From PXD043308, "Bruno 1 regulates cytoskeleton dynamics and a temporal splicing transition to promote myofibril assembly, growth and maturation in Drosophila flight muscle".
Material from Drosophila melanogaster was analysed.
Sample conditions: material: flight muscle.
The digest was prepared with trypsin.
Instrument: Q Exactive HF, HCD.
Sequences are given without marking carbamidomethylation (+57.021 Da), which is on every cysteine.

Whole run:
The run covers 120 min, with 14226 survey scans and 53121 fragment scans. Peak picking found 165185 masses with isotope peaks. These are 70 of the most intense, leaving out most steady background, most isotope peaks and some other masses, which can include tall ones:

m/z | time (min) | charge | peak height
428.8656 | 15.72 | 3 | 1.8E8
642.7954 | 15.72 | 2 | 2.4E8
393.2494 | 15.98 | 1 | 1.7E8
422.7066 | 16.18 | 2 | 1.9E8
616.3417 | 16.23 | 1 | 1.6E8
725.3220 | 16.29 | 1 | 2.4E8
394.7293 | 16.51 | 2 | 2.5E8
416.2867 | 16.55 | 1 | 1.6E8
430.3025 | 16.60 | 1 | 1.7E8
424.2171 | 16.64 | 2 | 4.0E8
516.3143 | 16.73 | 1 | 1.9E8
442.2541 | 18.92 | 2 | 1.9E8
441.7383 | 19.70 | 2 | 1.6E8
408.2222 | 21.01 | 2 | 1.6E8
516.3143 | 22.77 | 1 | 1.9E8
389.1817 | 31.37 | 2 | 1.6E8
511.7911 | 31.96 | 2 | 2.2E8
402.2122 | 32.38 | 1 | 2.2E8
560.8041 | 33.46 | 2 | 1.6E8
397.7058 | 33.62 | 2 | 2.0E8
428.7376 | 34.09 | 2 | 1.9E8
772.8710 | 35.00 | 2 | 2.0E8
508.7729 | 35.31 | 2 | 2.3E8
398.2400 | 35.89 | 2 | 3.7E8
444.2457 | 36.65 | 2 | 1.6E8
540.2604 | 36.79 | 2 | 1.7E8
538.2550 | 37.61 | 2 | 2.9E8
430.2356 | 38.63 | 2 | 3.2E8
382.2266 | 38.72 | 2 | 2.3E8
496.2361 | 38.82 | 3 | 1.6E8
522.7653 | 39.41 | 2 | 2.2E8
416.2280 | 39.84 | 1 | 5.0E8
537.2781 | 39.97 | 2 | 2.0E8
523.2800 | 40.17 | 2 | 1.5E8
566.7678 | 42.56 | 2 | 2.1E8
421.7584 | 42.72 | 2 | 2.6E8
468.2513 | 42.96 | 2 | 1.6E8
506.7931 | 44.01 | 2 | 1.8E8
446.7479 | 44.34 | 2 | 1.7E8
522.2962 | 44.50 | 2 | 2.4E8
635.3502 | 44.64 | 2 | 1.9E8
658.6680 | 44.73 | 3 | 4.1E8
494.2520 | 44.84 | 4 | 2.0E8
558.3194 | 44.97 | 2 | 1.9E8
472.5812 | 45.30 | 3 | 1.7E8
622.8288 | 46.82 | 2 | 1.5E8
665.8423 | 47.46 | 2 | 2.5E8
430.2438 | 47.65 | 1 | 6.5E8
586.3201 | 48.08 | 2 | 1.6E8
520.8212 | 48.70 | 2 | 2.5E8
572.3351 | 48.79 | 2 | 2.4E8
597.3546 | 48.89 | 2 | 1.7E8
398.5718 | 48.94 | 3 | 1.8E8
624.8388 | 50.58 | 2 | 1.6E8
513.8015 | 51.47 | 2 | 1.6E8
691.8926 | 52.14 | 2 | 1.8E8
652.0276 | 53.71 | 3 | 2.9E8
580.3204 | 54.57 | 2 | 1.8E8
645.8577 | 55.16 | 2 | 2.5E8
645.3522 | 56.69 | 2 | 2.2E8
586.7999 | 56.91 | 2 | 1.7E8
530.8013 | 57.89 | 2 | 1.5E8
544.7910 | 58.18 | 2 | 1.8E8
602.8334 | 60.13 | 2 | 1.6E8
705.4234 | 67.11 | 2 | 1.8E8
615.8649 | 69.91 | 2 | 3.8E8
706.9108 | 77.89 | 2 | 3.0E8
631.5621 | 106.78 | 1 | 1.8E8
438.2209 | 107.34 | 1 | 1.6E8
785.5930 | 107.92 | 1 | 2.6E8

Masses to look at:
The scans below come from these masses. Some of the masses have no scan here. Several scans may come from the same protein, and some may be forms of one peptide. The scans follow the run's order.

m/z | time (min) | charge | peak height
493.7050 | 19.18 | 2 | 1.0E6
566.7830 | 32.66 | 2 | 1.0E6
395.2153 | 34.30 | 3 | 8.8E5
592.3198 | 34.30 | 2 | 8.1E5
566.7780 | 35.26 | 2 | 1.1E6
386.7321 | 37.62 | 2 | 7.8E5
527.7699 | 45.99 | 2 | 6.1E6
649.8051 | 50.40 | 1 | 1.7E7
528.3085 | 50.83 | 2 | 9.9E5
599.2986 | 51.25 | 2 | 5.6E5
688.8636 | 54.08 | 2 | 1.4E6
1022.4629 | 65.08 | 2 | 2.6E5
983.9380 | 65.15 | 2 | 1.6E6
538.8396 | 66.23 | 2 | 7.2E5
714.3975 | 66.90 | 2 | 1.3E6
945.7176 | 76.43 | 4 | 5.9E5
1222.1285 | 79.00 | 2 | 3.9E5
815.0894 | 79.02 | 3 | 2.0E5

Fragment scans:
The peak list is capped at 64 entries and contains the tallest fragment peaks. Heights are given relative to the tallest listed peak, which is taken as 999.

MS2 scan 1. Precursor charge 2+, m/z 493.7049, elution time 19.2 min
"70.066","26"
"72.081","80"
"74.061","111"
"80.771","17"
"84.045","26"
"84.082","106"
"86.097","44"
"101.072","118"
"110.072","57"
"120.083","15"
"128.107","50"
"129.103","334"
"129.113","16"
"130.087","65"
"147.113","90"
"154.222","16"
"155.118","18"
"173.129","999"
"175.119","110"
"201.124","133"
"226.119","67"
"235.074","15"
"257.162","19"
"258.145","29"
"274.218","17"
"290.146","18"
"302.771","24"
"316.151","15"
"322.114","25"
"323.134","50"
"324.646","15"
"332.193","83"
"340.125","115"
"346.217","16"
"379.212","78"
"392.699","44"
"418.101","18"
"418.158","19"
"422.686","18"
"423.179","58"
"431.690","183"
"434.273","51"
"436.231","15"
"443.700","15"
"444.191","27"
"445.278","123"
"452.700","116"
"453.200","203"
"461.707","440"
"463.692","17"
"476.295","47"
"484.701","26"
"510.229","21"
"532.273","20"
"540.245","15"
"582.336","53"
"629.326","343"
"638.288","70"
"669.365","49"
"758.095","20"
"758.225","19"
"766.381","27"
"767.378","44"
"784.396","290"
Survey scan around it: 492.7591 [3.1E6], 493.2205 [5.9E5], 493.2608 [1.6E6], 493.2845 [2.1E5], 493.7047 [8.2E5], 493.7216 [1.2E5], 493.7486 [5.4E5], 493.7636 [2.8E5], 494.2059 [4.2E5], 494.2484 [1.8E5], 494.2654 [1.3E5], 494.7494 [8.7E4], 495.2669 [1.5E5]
Possible peptides:
  NSMNSYDR (possible)
Matched peaks:
"70.066","26" ?
"72.081","80" ?
"74.061","111" ?
"80.771","17" ?
"84.045","26" ?
"84.082","106" ?
"86.097","44" ?
"101.072","118" ?
"110.072","57" ?
"120.083","15" ?
"128.107","50" ?
"129.103","334" ?
"129.113","16" imm(R)
"130.087","65" ?
"147.113","90" ?
"154.222","16" ?
"155.118","18" ?
"173.129","999" ?
"175.119","110" y1
"201.124","133" ?
"226.119","67" ?
"235.074","15" ?
"257.162","19" ?
"258.145","29" ?
"274.218","17" ?
"290.146","18" y2
"302.771","24" ?
"316.151","15" ?
"322.114","25" ?
"323.134","50" ?
"324.646","15" ?
"332.193","83" ?
"340.125","115" ?
"346.217","16" ?
"379.212","78" ?
"392.699","44" ?
"418.101","18" ?
"418.158","19" ?
"422.686","18" ?
"423.179","58" ?
"431.690","183" ?
"434.273","51" ?
"436.231","15" ?
"443.700","15" ?
"444.191","27" ?
"445.278","123" ?
"452.700","116" ?
"453.200","203" y3
"461.707","440" ?
"463.692","17" ?
"476.295","47" ?
"484.701","26" parent-H2O++
"510.229","21" ?
"532.273","20" ?
"540.245","15" y4
"582.336","53" ?
"629.326","343" ?
"638.288","70" ?
"669.365","49" ?
"758.095","20" ?
"758.225","19" ?
"766.381","27" ?
"767.378","44" ?
"784.396","290" ?
Further peaks fit a co-eluting peptide: TVDSHLGQK [z=2] - 147.113 = y1 | 201.124 = b2 | 316.151 = b3 | 332.193 = y3 | 445.278 = y4 | 582.336 = y5 | 669.365 = y6 | 784.396 = y7

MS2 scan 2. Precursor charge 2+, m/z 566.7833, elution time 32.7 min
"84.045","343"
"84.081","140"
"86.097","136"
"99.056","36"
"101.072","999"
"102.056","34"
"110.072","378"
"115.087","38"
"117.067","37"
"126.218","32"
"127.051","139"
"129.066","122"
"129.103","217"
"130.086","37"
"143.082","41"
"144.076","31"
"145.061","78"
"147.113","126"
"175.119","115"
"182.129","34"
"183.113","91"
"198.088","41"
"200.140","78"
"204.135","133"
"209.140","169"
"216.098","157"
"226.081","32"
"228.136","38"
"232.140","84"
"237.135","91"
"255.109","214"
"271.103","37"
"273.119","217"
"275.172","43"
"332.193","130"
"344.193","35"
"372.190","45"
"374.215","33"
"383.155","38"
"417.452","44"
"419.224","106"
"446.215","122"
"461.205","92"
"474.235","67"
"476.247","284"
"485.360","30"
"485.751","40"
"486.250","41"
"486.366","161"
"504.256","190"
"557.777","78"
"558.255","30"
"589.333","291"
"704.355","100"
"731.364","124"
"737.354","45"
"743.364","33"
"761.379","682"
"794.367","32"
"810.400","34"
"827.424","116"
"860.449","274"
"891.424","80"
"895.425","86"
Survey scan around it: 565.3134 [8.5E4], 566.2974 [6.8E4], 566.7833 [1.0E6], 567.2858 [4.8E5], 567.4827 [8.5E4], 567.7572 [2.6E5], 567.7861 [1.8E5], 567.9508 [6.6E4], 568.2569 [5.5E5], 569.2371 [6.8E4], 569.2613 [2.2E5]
Possible peptides: no reliable match

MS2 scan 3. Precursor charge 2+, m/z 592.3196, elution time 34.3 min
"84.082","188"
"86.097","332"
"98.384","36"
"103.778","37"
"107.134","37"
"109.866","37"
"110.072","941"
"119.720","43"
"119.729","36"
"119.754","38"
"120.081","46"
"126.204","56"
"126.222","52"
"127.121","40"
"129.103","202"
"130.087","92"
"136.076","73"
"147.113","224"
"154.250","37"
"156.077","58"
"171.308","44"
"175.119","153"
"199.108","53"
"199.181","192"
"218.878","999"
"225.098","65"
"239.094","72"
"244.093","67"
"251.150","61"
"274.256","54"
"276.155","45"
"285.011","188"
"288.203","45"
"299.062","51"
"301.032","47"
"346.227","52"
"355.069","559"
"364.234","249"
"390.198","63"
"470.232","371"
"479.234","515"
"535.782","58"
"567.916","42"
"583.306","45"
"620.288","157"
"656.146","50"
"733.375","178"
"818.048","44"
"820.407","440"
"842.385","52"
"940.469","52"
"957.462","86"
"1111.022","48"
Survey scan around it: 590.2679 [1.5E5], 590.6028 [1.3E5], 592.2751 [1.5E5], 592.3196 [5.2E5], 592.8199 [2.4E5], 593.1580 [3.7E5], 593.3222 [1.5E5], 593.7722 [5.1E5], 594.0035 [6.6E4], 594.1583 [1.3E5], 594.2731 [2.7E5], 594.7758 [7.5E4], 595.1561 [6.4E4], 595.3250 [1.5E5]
Possible peptides:
  LLHSITENEK (confident)
Matched peaks:
"84.082","188" imm(K-NH3)
"86.097","332" imm(L/I)
"98.384","36" ?
"103.778","37" ?
"107.134","37" ?
"109.866","37" ?
"110.072","941" imm(H)
"119.720","43" ?
"119.729","36" ?
"119.754","38" ?
"120.081","46" ?
"126.204","56" ?
"126.222","52" ?
"127.121","40" ?
"129.103","202" y1-H2O
"130.087","92" y1-NH3
"136.076","73" ?
"147.113","224" y1
"154.250","37" ?
"156.077","58" ?
"171.308","44" ?
"175.119","153" ?
"199.108","53" ?
"199.181","192" a2
"218.878","999" ?
"225.098","65" int HS
"239.094","72" ?
"244.093","67" int EN
"251.150","61" int LH
"274.256","54" ?
"276.155","45" y2
"285.011","188" ?
"288.203","45" ?
"299.062","51" ?
"301.032","47" ?
"346.227","52" b3-H2O
"355.069","559" ?
"364.234","249" b3
"390.198","63" y3
"470.232","371" y8-H2O++
"479.234","515" y8++
"535.782","58" y9++
"567.916","42" ?
"583.306","45" ?
"620.288","157" y5
"656.146","50" ?
"733.375","178" y6
"818.048","44" ?
"820.407","440" y7
"842.385","52" ?
"940.469","52" ?
"957.462","86" y8
"1111.022","48" ?

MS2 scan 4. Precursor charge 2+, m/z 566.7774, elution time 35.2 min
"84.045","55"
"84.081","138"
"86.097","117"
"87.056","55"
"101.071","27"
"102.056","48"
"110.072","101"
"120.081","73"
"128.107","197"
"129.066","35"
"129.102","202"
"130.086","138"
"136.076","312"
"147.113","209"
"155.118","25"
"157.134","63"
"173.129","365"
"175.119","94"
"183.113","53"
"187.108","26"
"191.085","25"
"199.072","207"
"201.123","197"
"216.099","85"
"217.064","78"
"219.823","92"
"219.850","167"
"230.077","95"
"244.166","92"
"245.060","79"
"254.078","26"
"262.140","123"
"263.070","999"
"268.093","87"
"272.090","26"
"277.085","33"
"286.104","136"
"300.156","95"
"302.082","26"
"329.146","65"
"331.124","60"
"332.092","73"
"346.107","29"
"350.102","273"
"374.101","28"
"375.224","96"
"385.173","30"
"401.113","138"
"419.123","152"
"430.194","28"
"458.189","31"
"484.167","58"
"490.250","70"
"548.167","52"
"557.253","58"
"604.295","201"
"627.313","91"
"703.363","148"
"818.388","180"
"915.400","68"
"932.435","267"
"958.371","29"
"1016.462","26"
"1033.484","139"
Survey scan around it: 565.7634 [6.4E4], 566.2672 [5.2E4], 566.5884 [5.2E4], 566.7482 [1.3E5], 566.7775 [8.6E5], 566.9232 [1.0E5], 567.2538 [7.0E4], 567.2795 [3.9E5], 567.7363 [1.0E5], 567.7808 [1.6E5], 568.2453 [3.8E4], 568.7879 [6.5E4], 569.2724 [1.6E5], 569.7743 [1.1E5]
Possible peptides:
  VTNDVNDLDK (confident)
Matched peaks:
"84.045","55" ?
"84.081","138" imm(K-NH3)
"86.097","117" imm(L/I)
"87.056","55" imm(N)
"101.071","27" ?
"102.056","48" ?
"110.072","101" ?
"120.081","73" ?
"128.107","197" ?
"129.066","35" ?
"129.102","202" y1-H2O
"130.086","138" y1-NH3
"136.076","312" ?
"147.113","209" y1
"155.118","25" ?
"157.134","63" ?
"173.129","365" a2
"175.119","94" ?
"183.113","53" b2-H2O
"187.108","26" ?
"191.085","25" ?
"199.072","207" ?
"201.123","197" b2
"216.099","85" ?
"217.064","78" ?
"219.823","92" ?
"219.850","167" ?
"230.077","95" ?
"244.166","92" ?
"245.060","79" ?
"254.078","26" ?
"262.140","123" y2
"263.070","999" ?
"268.093","87" ?
"272.090","26" ?
"277.085","33" ?
"286.104","136" ?
"300.156","95" ?
"302.082","26" ?
"329.146","65" int NDV
"331.124","60" int TND
"332.092","73" ?
"346.107","29" ?
"350.102","273" ?
"374.101","28" ?
"375.224","96" y3
"385.173","30" ?
"401.113","138" ?
"419.123","152" ?
"430.194","28" b4
"458.189","31" int NDLD
"484.167","58" ?
"490.250","70" y4
"548.167","52" ?
"557.253","58" ?
"604.295","201" y5
"627.313","91" ?
"703.363","148" y6
"818.388","180" y7
"915.400","68" y8-NH3
"932.435","267" y8
"958.371","29" ?
"1016.462","26" y9-NH3
"1033.484","139" y9

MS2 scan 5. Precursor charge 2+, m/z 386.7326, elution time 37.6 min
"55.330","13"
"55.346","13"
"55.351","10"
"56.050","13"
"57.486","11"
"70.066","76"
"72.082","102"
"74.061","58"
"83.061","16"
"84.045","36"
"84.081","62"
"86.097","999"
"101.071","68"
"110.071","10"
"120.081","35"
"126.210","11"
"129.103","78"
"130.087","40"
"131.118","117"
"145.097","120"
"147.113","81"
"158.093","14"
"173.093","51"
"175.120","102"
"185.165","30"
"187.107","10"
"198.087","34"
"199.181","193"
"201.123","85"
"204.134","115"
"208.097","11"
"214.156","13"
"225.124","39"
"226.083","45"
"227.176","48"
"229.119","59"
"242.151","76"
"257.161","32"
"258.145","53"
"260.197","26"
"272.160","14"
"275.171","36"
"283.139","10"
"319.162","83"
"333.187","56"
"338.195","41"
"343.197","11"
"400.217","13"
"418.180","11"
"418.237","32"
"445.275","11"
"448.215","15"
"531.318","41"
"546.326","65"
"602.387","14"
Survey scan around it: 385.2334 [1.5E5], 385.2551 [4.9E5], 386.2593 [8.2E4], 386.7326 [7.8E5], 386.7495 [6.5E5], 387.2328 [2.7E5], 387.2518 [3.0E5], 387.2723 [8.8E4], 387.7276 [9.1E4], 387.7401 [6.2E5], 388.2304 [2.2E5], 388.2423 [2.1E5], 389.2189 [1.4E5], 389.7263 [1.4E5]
Possible peptides:
  LQLVDGK (confident)
Matched peaks:
"55.330","13" ?
"55.346","13" ?
"55.351","10" ?
"56.050","13" ?
"57.486","11" ?
"70.066","76" ?
"72.082","102" imm(V)
"74.061","58" ?
"83.061","16" ?
"84.045","36" imm(Q-NH3)
"84.081","62" imm(K-NH3)
"86.097","999" imm(L/I)
"101.071","68" imm(Q)
"110.071","10" ?
"120.081","35" ?
"126.210","11" ?
"129.103","78" y1-H2O
"130.087","40" y1-NH3
"131.118","117" ?
"145.097","120" ?
"147.113","81" y1
"158.093","14" ?
"173.093","51" ?
"175.120","102" ?
"185.165","30" ?
"187.107","10" y2-NH3
"198.087","34" ?
"199.181","193" ?
"201.123","85" ?
"204.134","115" y2
"208.097","11" ?
"214.156","13" a2
"225.124","39" b2-NH3
"226.083","45" ?
"227.176","48" ?
"229.119","59" ?
"242.151","76" b2
"257.161","32" ?
"258.145","53" ?
"260.197","26" ?
"272.160","14" ?
"275.171","36" ?
"283.139","10" ?
"319.162","83" y3
"333.187","56" ?
"338.195","41" ?
"343.197","11" ?
"400.217","13" y4-H2O
"418.180","11" ?
"418.237","32" y4
"445.275","11" ?
"448.215","15" ?
"531.318","41" y5
"546.326","65" ?
"602.387","14" ?

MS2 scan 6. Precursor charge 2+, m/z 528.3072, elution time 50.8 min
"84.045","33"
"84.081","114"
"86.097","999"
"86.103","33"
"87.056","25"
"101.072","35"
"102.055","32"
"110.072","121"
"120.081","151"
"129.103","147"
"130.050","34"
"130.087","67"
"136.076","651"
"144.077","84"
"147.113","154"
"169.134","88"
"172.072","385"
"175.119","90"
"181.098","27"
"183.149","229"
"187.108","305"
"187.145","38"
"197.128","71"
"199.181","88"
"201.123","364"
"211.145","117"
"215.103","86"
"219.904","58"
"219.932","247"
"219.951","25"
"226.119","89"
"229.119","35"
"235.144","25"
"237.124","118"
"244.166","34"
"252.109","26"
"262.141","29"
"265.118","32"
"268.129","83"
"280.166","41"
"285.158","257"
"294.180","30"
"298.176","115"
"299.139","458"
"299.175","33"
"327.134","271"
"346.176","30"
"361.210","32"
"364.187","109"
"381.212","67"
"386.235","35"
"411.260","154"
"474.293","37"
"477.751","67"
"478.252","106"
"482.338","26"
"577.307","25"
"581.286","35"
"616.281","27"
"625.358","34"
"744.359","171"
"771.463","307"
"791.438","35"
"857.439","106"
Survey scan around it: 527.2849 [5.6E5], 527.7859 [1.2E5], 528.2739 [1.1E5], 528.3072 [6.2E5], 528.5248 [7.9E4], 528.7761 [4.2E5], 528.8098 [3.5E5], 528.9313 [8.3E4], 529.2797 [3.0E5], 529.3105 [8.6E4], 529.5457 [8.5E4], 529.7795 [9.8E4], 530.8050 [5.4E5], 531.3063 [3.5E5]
Possible peptides:
  NGIPTVLVDK (confident)
Matched peaks:
"84.045","33" ?
"84.081","114" imm(K-NH3)
"86.097","999" imm(L/I)
"86.103","33" ?
"87.056","25" a1
"101.072","35" ?
"102.055","32" ?
"110.072","121" ?
"120.081","151" ?
"129.103","147" y1-H2O
"130.050","34" ?
"130.087","67" y1-NH3
"136.076","651" ?
"144.077","84" a2
"147.113","154" y1
"169.134","88" ?
"172.072","385" b2
"175.119","90" ?
"181.098","27" ?
"183.149","229" ?
"187.108","305" ?
"187.145","38" ?
"197.128","71" ?
"199.181","88" ?
"201.123","364" ?
"211.145","117" ?
"215.103","86" ?
"219.904","58" ?
"219.932","247" ?
"219.951","25" ?
"226.119","89" ?
"229.119","35" ?
"235.144","25" ?
"237.124","118" ?
"244.166","34" ?
"252.109","26" ?
"262.141","29" y2
"265.118","32" ?
"268.129","83" b3-NH3
"280.166","41" int PTV-H2O
"285.158","257" b3
"294.180","30" ?
"298.176","115" int PTV
"299.139","458" ?
"299.175","33" ?
"327.134","271" ?
"346.176","30" ?
"361.210","32" y3
"364.187","109" ?
"381.212","67" ?
"386.235","35" y7++
"411.260","154" int IPTV
"474.293","37" y4
"477.751","67" ?
"478.252","106" ?
"482.338","26" ?
"577.307","25" ?
"581.286","35" ?
"616.281","27" ?
"625.358","34" int PTVLVD
"744.359","171" ?
"771.463","307" y7
"791.438","35" ?
"857.439","106" ?

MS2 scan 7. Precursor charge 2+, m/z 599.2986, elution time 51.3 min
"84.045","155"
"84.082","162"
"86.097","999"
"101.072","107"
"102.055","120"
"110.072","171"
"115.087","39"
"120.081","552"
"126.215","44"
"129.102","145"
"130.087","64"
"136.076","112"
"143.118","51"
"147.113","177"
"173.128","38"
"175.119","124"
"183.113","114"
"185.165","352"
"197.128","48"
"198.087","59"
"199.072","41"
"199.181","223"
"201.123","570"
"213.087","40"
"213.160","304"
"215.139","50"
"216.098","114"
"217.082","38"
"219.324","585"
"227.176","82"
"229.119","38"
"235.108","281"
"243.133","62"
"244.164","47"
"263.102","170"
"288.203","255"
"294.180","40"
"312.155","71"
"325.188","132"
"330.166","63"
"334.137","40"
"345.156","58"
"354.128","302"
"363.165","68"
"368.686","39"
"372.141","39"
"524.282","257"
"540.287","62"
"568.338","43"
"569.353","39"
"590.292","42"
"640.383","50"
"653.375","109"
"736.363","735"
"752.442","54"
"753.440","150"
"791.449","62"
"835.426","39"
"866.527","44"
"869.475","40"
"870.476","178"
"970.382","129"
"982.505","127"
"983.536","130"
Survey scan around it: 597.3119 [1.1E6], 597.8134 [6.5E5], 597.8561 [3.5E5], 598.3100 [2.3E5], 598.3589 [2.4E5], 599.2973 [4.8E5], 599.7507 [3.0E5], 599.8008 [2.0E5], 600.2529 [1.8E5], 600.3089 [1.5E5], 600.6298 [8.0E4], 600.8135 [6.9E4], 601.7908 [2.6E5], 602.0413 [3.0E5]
Possible peptides:
  QSFVPDYSVR (confident)
Matched peaks:
"84.045","155" imm(Q-NH3)
"84.082","162" ?
"86.097","999" ?
"101.072","107" a1
"102.055","120" ?
"110.072","171" ?
"115.087","39" ?
"120.081","552" imm(F)
"126.215","44" ?
"129.102","145" ?
"130.087","64" ?
"136.076","112" imm(Y)
"143.118","51" ?
"147.113","177" ?
"173.128","38" ?
"175.119","124" y1
"183.113","114" ?
"185.165","352" ?
"197.128","48" ?
"198.087","59" b2-H2O
"199.072","41" b2-NH3
"199.181","223" ?
"201.123","570" ?
"213.087","40" ?
"213.160","304" ?
"215.139","50" ?
"216.098","114" b2
"217.082","38" ?
"219.324","585" ?
"227.176","82" ?
"229.119","38" ?
"235.108","281" ?
"243.133","62" ?
"244.164","47" ?
"263.102","170" ?
"288.203","255" ?
"294.180","40" ?
"312.155","71" int VPD
"325.188","132" ?
"330.166","63" ?
"334.137","40" ?
"345.156","58" b3-H2O
"354.128","302" ?
"363.165","68" b3
"368.686","39" y6++
"372.141","39" ?
"524.282","257" y4
"540.287","62" ?
"568.338","43" ?
"569.353","39" ?
"590.292","42" parent-H2O++
"640.383","50" ?
"653.375","109" ?
"736.363","735" y6
"752.442","54" ?
"753.440","150" ?
"791.449","62" ?
"835.426","39" y7
"866.527","44" ?
"869.475","40" ?
"870.476","178" ?
"970.382","129" ?
"982.505","127" y8
"983.536","130" ?

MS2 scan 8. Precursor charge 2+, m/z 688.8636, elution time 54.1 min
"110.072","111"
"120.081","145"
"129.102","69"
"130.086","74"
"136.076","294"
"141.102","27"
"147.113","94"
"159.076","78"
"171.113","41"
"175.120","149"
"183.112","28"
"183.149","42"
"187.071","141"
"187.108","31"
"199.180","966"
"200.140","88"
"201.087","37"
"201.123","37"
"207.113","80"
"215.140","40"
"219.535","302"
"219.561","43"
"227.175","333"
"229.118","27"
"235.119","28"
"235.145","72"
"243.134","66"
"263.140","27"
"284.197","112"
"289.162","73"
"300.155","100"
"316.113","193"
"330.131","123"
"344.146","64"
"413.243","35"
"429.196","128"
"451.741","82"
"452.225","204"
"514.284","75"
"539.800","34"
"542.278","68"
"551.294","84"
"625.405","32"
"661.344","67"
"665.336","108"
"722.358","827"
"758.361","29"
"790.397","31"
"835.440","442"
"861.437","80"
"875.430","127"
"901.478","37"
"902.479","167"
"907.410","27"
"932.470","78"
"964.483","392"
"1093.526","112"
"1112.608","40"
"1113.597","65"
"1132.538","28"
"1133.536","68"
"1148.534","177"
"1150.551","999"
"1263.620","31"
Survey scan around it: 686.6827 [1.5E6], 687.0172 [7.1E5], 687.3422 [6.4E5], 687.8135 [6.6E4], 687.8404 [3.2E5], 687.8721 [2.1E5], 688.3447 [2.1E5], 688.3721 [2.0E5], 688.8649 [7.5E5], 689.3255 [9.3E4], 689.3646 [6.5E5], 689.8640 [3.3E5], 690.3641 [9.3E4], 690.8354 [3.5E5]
Possible peptides:
  LLGEEIGNVYNR (confident)
Matched peaks:
"110.072","111" ?
"120.081","145" ?
"129.102","69" ?
"130.086","74" ?
"136.076","294" imm(Y)
"141.102","27" ?
"147.113","94" ?
"159.076","78" int GE-CO
"171.113","41" int LG
"175.120","149" y1
"183.112","28" ?
"183.149","42" ?
"187.071","141" int GE
"187.108","31" ?
"199.180","966" a2
"200.140","88" ?
"201.087","37" ?
"201.123","37" ?
"207.113","80" ?
"215.140","40" int EI-CO
"219.535","302" ?
"219.561","43" ?
"227.175","333" b2
"229.118","27" ?
"235.119","28" ?
"235.145","72" int VY-CO
"243.134","66" int EI
"263.140","27" int VY
"284.197","112" b3
"289.162","73" y2
"300.155","100" int LGE
"316.113","193" int GEE
"330.131","123" ?
"344.146","64" ?
"413.243","35" b4
"429.196","128" int LGEE
"451.741","82" ?
"452.225","204" y3
"514.284","75" a5
"539.800","34" ?
"542.278","68" b5
"551.294","84" y4
"625.405","32" ?
"661.344","67" ?
"665.336","108" y5
"722.358","827" y6
"758.361","29" ?
"790.397","31" ?
"835.440","442" y7
"861.437","80" ?
"875.430","127" ?
"901.478","37" ?
"902.479","167" ?
"907.410","27" ?
"932.470","78" ?
"964.483","392" y8
"1093.526","112" y9
"1112.608","40" ?
"1113.597","65" ?
"1132.538","28" y10-H2O
"1133.536","68" ?
"1148.534","177" ?
"1150.551","999" y10
"1263.620","31" ?

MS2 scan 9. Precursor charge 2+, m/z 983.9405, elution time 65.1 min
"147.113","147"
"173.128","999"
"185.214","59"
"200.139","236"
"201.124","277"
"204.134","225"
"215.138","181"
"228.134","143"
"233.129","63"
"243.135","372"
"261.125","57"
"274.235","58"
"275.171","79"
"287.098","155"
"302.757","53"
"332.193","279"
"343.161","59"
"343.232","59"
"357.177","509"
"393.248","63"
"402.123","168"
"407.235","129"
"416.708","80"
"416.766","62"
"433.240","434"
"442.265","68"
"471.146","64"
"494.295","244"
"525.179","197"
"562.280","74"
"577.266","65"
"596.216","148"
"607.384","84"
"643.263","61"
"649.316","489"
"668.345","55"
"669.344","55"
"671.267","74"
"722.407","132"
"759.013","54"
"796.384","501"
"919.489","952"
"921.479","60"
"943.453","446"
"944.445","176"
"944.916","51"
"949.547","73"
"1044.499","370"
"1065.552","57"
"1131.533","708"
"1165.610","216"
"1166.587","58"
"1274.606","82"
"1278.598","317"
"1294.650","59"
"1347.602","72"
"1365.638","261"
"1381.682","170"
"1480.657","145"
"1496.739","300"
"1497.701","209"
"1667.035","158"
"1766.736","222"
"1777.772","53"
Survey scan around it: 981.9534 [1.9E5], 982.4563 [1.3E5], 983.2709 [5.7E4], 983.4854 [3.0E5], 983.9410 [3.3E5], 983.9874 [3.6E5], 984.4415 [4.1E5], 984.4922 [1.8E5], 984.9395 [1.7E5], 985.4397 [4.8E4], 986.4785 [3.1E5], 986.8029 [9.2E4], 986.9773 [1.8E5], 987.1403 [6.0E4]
Possible peptides:
  TVGGGDDSFSTFFSETGAGK (confident)
Matched peaks:
"147.113","147" y1
"173.128","999" a2
"185.214","59" ?
"200.139","236" ?
"201.124","277" b2
"204.134","225" y2
"215.138","181" ?
"228.134","143" ?
"233.129","63" ?
"243.135","372" ?
"261.125","57" ?
"274.235","58" ?
"275.171","79" y3
"287.098","155" int GGGD
"302.757","53" ?
"332.193","279" y4
"343.161","59" ?
"343.232","59" ?
"357.177","509" ?
"393.248","63" ?
"402.123","168" ?
"407.235","129" ?
"416.708","80" ?
"416.766","62" ?
"433.240","434" y5
"442.265","68" ?
"471.146","64" ?
"494.295","244" ?
"525.179","197" ?
"562.280","74" y6
"577.266","65" ?
"596.216","148" ?
"607.384","84" ?
"643.263","61" ?
"649.316","489" y7
"668.345","55" ?
"669.344","55" ?
"671.267","74" b8-H2O
"722.407","132" ?
"759.013","54" ?
"796.384","501" y8
"919.489","952" ?
"921.479","60" ?
"943.453","446" y9
"944.445","176" ?
"944.916","51" ?
"949.547","73" ?
"1044.499","370" y10
"1065.552","57" ?
"1131.533","708" y11
"1165.610","216" ?
"1166.587","58" ?
"1274.606","82" ?
"1278.598","317" y12
"1294.650","59" ?
"1347.602","72" ?
"1365.638","261" y13
"1381.682","170" ?
"1480.657","145" y14
"1496.739","300" ?
"1497.701","209" ?
"1667.035","158" ?
"1766.736","222" y18
"1777.772","53" ?

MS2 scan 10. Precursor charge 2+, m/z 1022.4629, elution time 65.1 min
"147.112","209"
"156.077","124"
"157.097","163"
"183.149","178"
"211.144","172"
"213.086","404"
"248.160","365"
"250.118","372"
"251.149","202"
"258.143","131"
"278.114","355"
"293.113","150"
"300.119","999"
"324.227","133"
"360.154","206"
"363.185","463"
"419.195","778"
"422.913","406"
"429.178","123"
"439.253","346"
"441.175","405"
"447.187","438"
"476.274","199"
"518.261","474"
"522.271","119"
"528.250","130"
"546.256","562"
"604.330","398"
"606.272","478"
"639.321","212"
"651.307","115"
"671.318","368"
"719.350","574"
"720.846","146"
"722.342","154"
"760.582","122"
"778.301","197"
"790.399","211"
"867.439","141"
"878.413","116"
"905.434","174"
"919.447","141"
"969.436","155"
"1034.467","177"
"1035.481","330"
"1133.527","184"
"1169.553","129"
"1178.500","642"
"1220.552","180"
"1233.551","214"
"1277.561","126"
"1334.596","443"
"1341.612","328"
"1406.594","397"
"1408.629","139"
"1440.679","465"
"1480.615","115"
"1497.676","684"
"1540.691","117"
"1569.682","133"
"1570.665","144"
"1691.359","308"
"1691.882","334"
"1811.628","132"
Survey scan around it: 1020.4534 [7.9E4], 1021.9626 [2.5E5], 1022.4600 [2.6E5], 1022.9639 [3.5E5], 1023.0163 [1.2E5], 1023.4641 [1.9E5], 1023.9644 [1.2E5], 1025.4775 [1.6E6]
Possible peptides:
  SPDFVYNSVDEAIQDDTK via the M+1 peak (confident)
Matched peaks:
"147.112","209" y1
"156.077","124" ?
"157.097","163" a2
"183.149","178" ?
"211.144","172" ?
"213.086","404" ?
"248.160","365" y2
"250.118","372" ?
"251.149","202" ?
"258.143","131" ?
"278.114","355" ?
"293.113","150" ?
"300.119","999" b3
"324.227","133" ?
"360.154","206" int PDF
"363.185","463" y3
"419.195","778" a4
"422.913","406" ?
"429.178","123" b4-H2O
"439.253","346" ?
"441.175","405" ?
"447.187","438" b4
"476.274","199" ?
"518.261","474" a5
"522.271","119" ?
"528.250","130" b5-H2O
"546.256","562" b5
"604.330","398" ?
"606.272","478" y5
"639.321","212" ?
"651.307","115" ?
"671.318","368" ?
"719.350","574" y6
"720.846","146" ?
"722.342","154" ?
"760.582","122" ?
"778.301","197" ?
"790.399","211" y7
"867.439","141" ?
"878.413","116" ?
"905.434","174" ?
"919.447","141" y8
"969.436","155" y17-H2O++
"1034.467","177" y9
"1035.481","330" ?
"1133.527","184" y10
"1169.553","129" ?
"1178.500","642" ?
"1220.552","180" y11
"1233.551","214" ?
"1277.561","126" ?
"1334.596","443" y12
"1341.612","328" ?
"1406.594","397" ?
"1408.629","139" ?
"1440.679","465" ?
"1480.615","115" y13-NH3
"1497.676","684" y13
"1540.691","117" ?
"1569.682","133" ?
"1570.665","144" ?
"1691.359","308" ?
"1691.882","334" ?
"1811.628","132" ?

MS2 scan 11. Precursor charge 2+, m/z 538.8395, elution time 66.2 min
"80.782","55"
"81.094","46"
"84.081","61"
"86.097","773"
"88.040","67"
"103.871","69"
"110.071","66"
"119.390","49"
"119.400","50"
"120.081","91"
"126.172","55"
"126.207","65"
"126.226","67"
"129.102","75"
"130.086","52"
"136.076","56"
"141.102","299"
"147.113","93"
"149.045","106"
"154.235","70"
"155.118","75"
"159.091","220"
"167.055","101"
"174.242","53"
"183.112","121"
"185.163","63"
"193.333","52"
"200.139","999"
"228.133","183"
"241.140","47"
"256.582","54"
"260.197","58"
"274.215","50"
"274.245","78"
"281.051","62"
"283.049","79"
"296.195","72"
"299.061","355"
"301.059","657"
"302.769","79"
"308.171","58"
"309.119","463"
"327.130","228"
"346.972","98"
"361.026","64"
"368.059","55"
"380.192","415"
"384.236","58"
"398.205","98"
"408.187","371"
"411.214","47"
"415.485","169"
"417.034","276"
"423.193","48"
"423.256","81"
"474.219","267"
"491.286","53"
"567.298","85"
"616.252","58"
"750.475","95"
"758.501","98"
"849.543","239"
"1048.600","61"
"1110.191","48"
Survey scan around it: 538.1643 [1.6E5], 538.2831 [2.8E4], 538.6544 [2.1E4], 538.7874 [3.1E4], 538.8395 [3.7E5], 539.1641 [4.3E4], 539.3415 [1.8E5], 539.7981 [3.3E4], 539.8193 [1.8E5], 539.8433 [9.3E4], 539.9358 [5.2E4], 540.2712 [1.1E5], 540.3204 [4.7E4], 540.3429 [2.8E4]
Possible peptides:
  NIVTLLYIK (confident)
Matched peaks:
"80.782","55" ?
"81.094","46" ?
"84.081","61" imm(K-NH3)
"86.097","773" imm(L/I)
"88.040","67" ?
"103.871","69" ?
"110.071","66" ?
"119.390","49" ?
"119.400","50" ?
"120.081","91" ?
"126.172","55" ?
"126.207","65" ?
"126.226","67" ?
"129.102","75" y1-H2O
"130.086","52" y1-NH3
"136.076","56" imm(Y)
"141.102","299" ?
"147.113","93" y1
"149.045","106" ?
"154.235","70" ?
"155.118","75" ?
"159.091","220" ?
"167.055","101" ?
"174.242","53" ?
"183.112","121" ?
"185.163","63" ?
"193.333","52" ?
"200.139","999" a2
"228.133","183" b2
"241.140","47" ?
"256.582","54" ?
"260.197","58" y2
"274.215","50" ?
"274.245","78" ?
"281.051","62" ?
"283.049","79" ?
"296.195","72" ?
"299.061","355" ?
"301.059","657" ?
"302.769","79" ?
"308.171","58" ?
"309.119","463" ?
"327.130","228" ?
"346.972","98" ?
"361.026","64" ?
"368.059","55" ?
"380.192","415" ?
"384.236","58" ?
"398.205","98" ?
"408.187","371" ?
"411.214","47" ?
"415.485","169" ?
"417.034","276" ?
"423.193","48" ?
"423.256","81" y3
"474.219","267" ?
"491.286","53" int TLLY
"567.298","85" ?
"616.252","58" ?
"750.475","95" y6
"758.501","98" ?
"849.543","239" y7
"1048.600","61" ?
"1110.191","48" ?

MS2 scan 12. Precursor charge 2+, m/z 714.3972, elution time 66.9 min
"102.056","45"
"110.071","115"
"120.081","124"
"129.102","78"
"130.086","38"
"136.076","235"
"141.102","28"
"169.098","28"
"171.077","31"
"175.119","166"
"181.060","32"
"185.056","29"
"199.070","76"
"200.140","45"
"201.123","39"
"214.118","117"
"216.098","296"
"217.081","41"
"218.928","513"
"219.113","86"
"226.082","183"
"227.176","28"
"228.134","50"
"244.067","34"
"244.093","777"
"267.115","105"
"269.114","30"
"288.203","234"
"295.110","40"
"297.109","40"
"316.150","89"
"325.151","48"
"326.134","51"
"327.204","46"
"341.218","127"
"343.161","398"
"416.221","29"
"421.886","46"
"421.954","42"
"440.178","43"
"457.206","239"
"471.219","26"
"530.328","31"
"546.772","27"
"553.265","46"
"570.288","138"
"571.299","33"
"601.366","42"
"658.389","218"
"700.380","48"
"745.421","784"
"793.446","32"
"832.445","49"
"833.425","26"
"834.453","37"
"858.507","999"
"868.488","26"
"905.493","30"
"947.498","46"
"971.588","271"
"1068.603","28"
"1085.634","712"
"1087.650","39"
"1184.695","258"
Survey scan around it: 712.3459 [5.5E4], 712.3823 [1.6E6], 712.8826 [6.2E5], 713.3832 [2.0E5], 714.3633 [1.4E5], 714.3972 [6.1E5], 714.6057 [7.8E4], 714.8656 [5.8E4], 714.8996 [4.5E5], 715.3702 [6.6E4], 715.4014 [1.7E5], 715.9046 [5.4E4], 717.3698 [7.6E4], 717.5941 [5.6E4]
Possible peptides:
  NEVNIISGALELR (confident)
Matched peaks:
"102.056","45" imm(E)
"110.071","115" ?
"120.081","124" ?
"129.102","78" ?
"130.086","38" ?
"136.076","235" ?
"141.102","28" ?
"169.098","28" ?
"171.077","31" ?
"175.119","166" y1
"181.060","32" ?
"185.056","29" ?
"199.070","76" ?
"200.140","45" int NI-CO
"201.123","39" int IS
"214.118","117" int VN
"216.098","296" a2
"217.081","41" ?
"218.928","513" ?
"219.113","86" ?
"226.082","183" b2-H2O
"227.176","28" int II
"228.134","50" int NI
"244.067","34" ?
"244.093","777" b2
"267.115","105" ?
"269.114","30" ?
"288.203","234" y2
"295.110","40" ?
"297.109","40" ?
"316.150","89" ?
"325.151","48" b3-H2O
"326.134","51" b3-NH3
"327.204","46" int VNI
"341.218","127" int NII
"343.161","398" b3
"416.221","29" ?
"421.886","46" ?
"421.954","42" ?
"440.178","43" b4-NH3
"457.206","239" b4
"471.219","26" ?
"530.328","31" y4
"546.772","27" ?
"553.265","46" b5-NH3
"570.288","138" b5
"571.299","33" ?
"601.366","42" y5
"658.389","218" y6
"700.380","48" ?
"745.421","784" y7
"793.446","32" ?
"832.445","49" ?
"833.425","26" ?
"834.453","37" ?
"858.507","999" y8
"868.488","26" ?
"905.493","30" ?
"947.498","46" ?
"971.588","271" y9
"1068.603","28" y10-NH3
"1085.634","712" y10
"1087.650","39" ?
"1184.695","258" y11

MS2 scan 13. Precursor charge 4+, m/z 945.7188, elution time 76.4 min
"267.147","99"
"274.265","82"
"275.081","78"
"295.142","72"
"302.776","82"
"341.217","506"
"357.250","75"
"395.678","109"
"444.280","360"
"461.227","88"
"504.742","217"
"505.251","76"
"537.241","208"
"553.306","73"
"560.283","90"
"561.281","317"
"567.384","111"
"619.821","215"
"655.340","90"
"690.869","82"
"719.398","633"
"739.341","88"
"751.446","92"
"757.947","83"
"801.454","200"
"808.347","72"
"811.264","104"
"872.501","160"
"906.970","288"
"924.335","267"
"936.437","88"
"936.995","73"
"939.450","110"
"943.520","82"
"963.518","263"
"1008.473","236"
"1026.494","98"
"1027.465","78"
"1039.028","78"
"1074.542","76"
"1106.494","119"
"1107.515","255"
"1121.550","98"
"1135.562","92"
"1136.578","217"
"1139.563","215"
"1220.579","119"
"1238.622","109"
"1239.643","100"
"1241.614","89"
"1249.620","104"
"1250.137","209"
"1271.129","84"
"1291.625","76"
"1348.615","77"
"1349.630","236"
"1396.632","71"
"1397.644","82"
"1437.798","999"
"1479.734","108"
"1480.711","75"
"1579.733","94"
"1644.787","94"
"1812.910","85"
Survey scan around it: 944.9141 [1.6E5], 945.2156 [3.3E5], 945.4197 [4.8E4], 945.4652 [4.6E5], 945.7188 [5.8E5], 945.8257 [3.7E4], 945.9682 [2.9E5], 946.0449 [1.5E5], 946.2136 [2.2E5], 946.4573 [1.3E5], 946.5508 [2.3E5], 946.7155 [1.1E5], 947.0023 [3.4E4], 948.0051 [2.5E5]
Possible peptides:
  HADNVTTSISLVAAELEDLHSGEQDTTAASM(+15.99)PLLPK via the M+2 peak (likely)
  HADNVTTSISLVAAELEDLHSGEQ(+0.98)DTTAASM(+15.99)PLLPK via the M+1 peak (unlikely)
A deamidated peptide is hard to tell from a heavier isotope of the unmodified one.
Matched peaks, assuming the first:
"267.147","99" ?
"274.265","82" ?
"275.081","78" ?
"295.142","72" ?
"302.776","82" ?
"341.217","506" ?
"357.250","75" y3
"395.678","109" ?
"444.280","360" ?
"461.227","88" b9-H2O++
"504.742","217" b10-H2O++
"505.251","76" ?
"537.241","208" b5
"553.306","73" ?
"560.283","90" ?
"561.281","317" b11-H2O++
"567.384","111" y5
"619.821","215" b12++
"655.340","90" b13++
"690.869","82" b14++
"719.398","633" ?
"739.341","88" b7
"751.446","92" ?
"757.947","83" ?
"801.454","200" y7
"808.347","72" b8-H2O
"811.264","104" ?
"872.501","160" y8
"906.970","288" ?
"924.335","267" ?
"936.437","88" ?
"936.995","73" ?
"939.450","110" b9
"943.520","82" y9
"963.518","263" ?
"1008.473","236" b10-H2O
"1026.494","98" b10
"1027.465","78" ?
"1039.028","78" ?
"1074.542","76" ?
"1106.494","119" ?
"1107.515","255" ?
"1121.550","98" b11-H2O
"1135.562","92" ?
"1136.578","217" ?
"1139.563","215" b11
"1220.579","119" ?
"1238.622","109" b12
"1239.643","100" ?
"1241.614","89" ?
"1249.620","104" ?
"1250.137","209" ?
"1271.129","84" ?
"1291.625","76" ?
"1348.615","77" ?
"1349.630","236" ?
"1396.632","71" ?
"1397.644","82" ?
"1437.798","999" ?
"1479.734","108" ?
"1480.711","75" b29-NH3++
"1579.733","94" ?
"1644.787","94" y16-NH3
"1812.910","85" ?

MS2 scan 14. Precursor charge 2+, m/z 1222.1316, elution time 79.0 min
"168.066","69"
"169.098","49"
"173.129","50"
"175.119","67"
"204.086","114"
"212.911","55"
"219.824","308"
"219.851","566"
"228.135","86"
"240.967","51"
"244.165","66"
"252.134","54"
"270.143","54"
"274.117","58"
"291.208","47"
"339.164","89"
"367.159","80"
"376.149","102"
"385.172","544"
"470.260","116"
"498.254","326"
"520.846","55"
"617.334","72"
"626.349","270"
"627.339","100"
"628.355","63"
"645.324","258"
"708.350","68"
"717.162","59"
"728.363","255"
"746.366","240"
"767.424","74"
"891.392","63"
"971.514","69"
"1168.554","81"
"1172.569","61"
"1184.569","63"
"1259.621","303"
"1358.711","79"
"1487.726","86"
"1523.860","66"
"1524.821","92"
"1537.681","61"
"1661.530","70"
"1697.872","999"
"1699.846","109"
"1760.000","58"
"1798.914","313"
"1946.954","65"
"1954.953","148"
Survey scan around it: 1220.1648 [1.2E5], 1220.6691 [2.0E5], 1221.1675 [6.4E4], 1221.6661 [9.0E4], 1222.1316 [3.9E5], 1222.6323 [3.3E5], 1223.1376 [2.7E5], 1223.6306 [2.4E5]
Possible peptides:
  PATDLFTPIEVSSNGFSALYSVK (confident)
Matched peaks:
"168.066","69" ?
"169.098","49" b2
"173.129","50" ?
"175.119","67" ?
"204.086","114" ?
"212.911","55" ?
"219.824","308" ?
"219.851","566" ?
"228.135","86" ?
"240.967","51" ?
"244.165","66" ?
"252.134","54" b3-H2O
"270.143","54" b3
"274.117","58" ?
"291.208","47" ?
"339.164","89" ?
"367.159","80" b4-H2O
"376.149","102" ?
"385.172","544" b4
"470.260","116" a5
"498.254","326" b5
"520.846","55" ?
"617.334","72" ?
"626.349","270" ?
"627.339","100" ?
"628.355","63" ?
"645.324","258" b6
"708.350","68" ?
"717.162","59" ?
"728.363","255" b7-H2O
"746.366","240" b7
"767.424","74" y7
"891.392","63" ?
"971.514","69" y9
"1168.554","81" ?
"1172.569","61" ?
"1184.569","63" ?
"1259.621","303" y12
"1358.711","79" ?
"1487.726","86" y14
"1523.860","66" ?
"1524.821","92" ?
"1537.681","61" ?
"1661.530","70" ?
"1697.872","999" y16
"1699.846","109" ?
"1760.000","58" ?
"1798.914","313" y17
"1946.954","65" ?
"1954.953","148" ?

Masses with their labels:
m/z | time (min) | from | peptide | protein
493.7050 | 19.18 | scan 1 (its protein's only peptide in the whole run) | NSMNSYDR (only a guess) | arr, if the peptide is right (rests on one peptide)
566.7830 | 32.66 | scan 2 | unlabelled | -
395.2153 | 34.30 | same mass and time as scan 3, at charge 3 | LLHSITENEK | uex
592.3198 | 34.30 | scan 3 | LLHSITENEK | uex
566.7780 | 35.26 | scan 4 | VTNDVNDLDK | uex
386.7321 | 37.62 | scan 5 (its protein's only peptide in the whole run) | LQLVDGK | CG17726 (rests on one peptide)
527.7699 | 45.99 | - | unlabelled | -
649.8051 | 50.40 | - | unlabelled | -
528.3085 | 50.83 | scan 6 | NGIPTVLVDK | uex
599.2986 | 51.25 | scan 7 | QSFVPDYSVR | uex
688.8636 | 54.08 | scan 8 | LLGEEIGNVYNR | uex
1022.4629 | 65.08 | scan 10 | SPDFVYNSVDEAIQDDTK via the M+1 peak | uex
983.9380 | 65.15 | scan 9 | TVGGGDDSFSTFFSETGAGK | alphaTub85E
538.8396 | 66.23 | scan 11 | NIVTLLYIK | uex
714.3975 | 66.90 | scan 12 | NEVNIISGALELR | uex
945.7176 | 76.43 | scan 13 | HADNVTTSISLVAAELEDLHSGEQDTTAASM(+15.99)PLLPK via the M+2 peak (uncertain) | uex
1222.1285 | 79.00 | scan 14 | PATDLFTPIEVSSNGFSALYSVK | uex
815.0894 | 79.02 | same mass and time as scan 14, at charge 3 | PATDLFTPIEVSSNGFSALYSVK | uex

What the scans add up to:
- Scans 3, 4, 6, 7, 8, 10, 11, 12, 13 and 14: 10 peptides of Unextended protein (uex, A0A0B7P9G0). These scans cover residues 72-81, 114-136, 330-341, 350-372, 420-428, 673-682, 727-736, 764-781 and 787-822 of its 834 residues.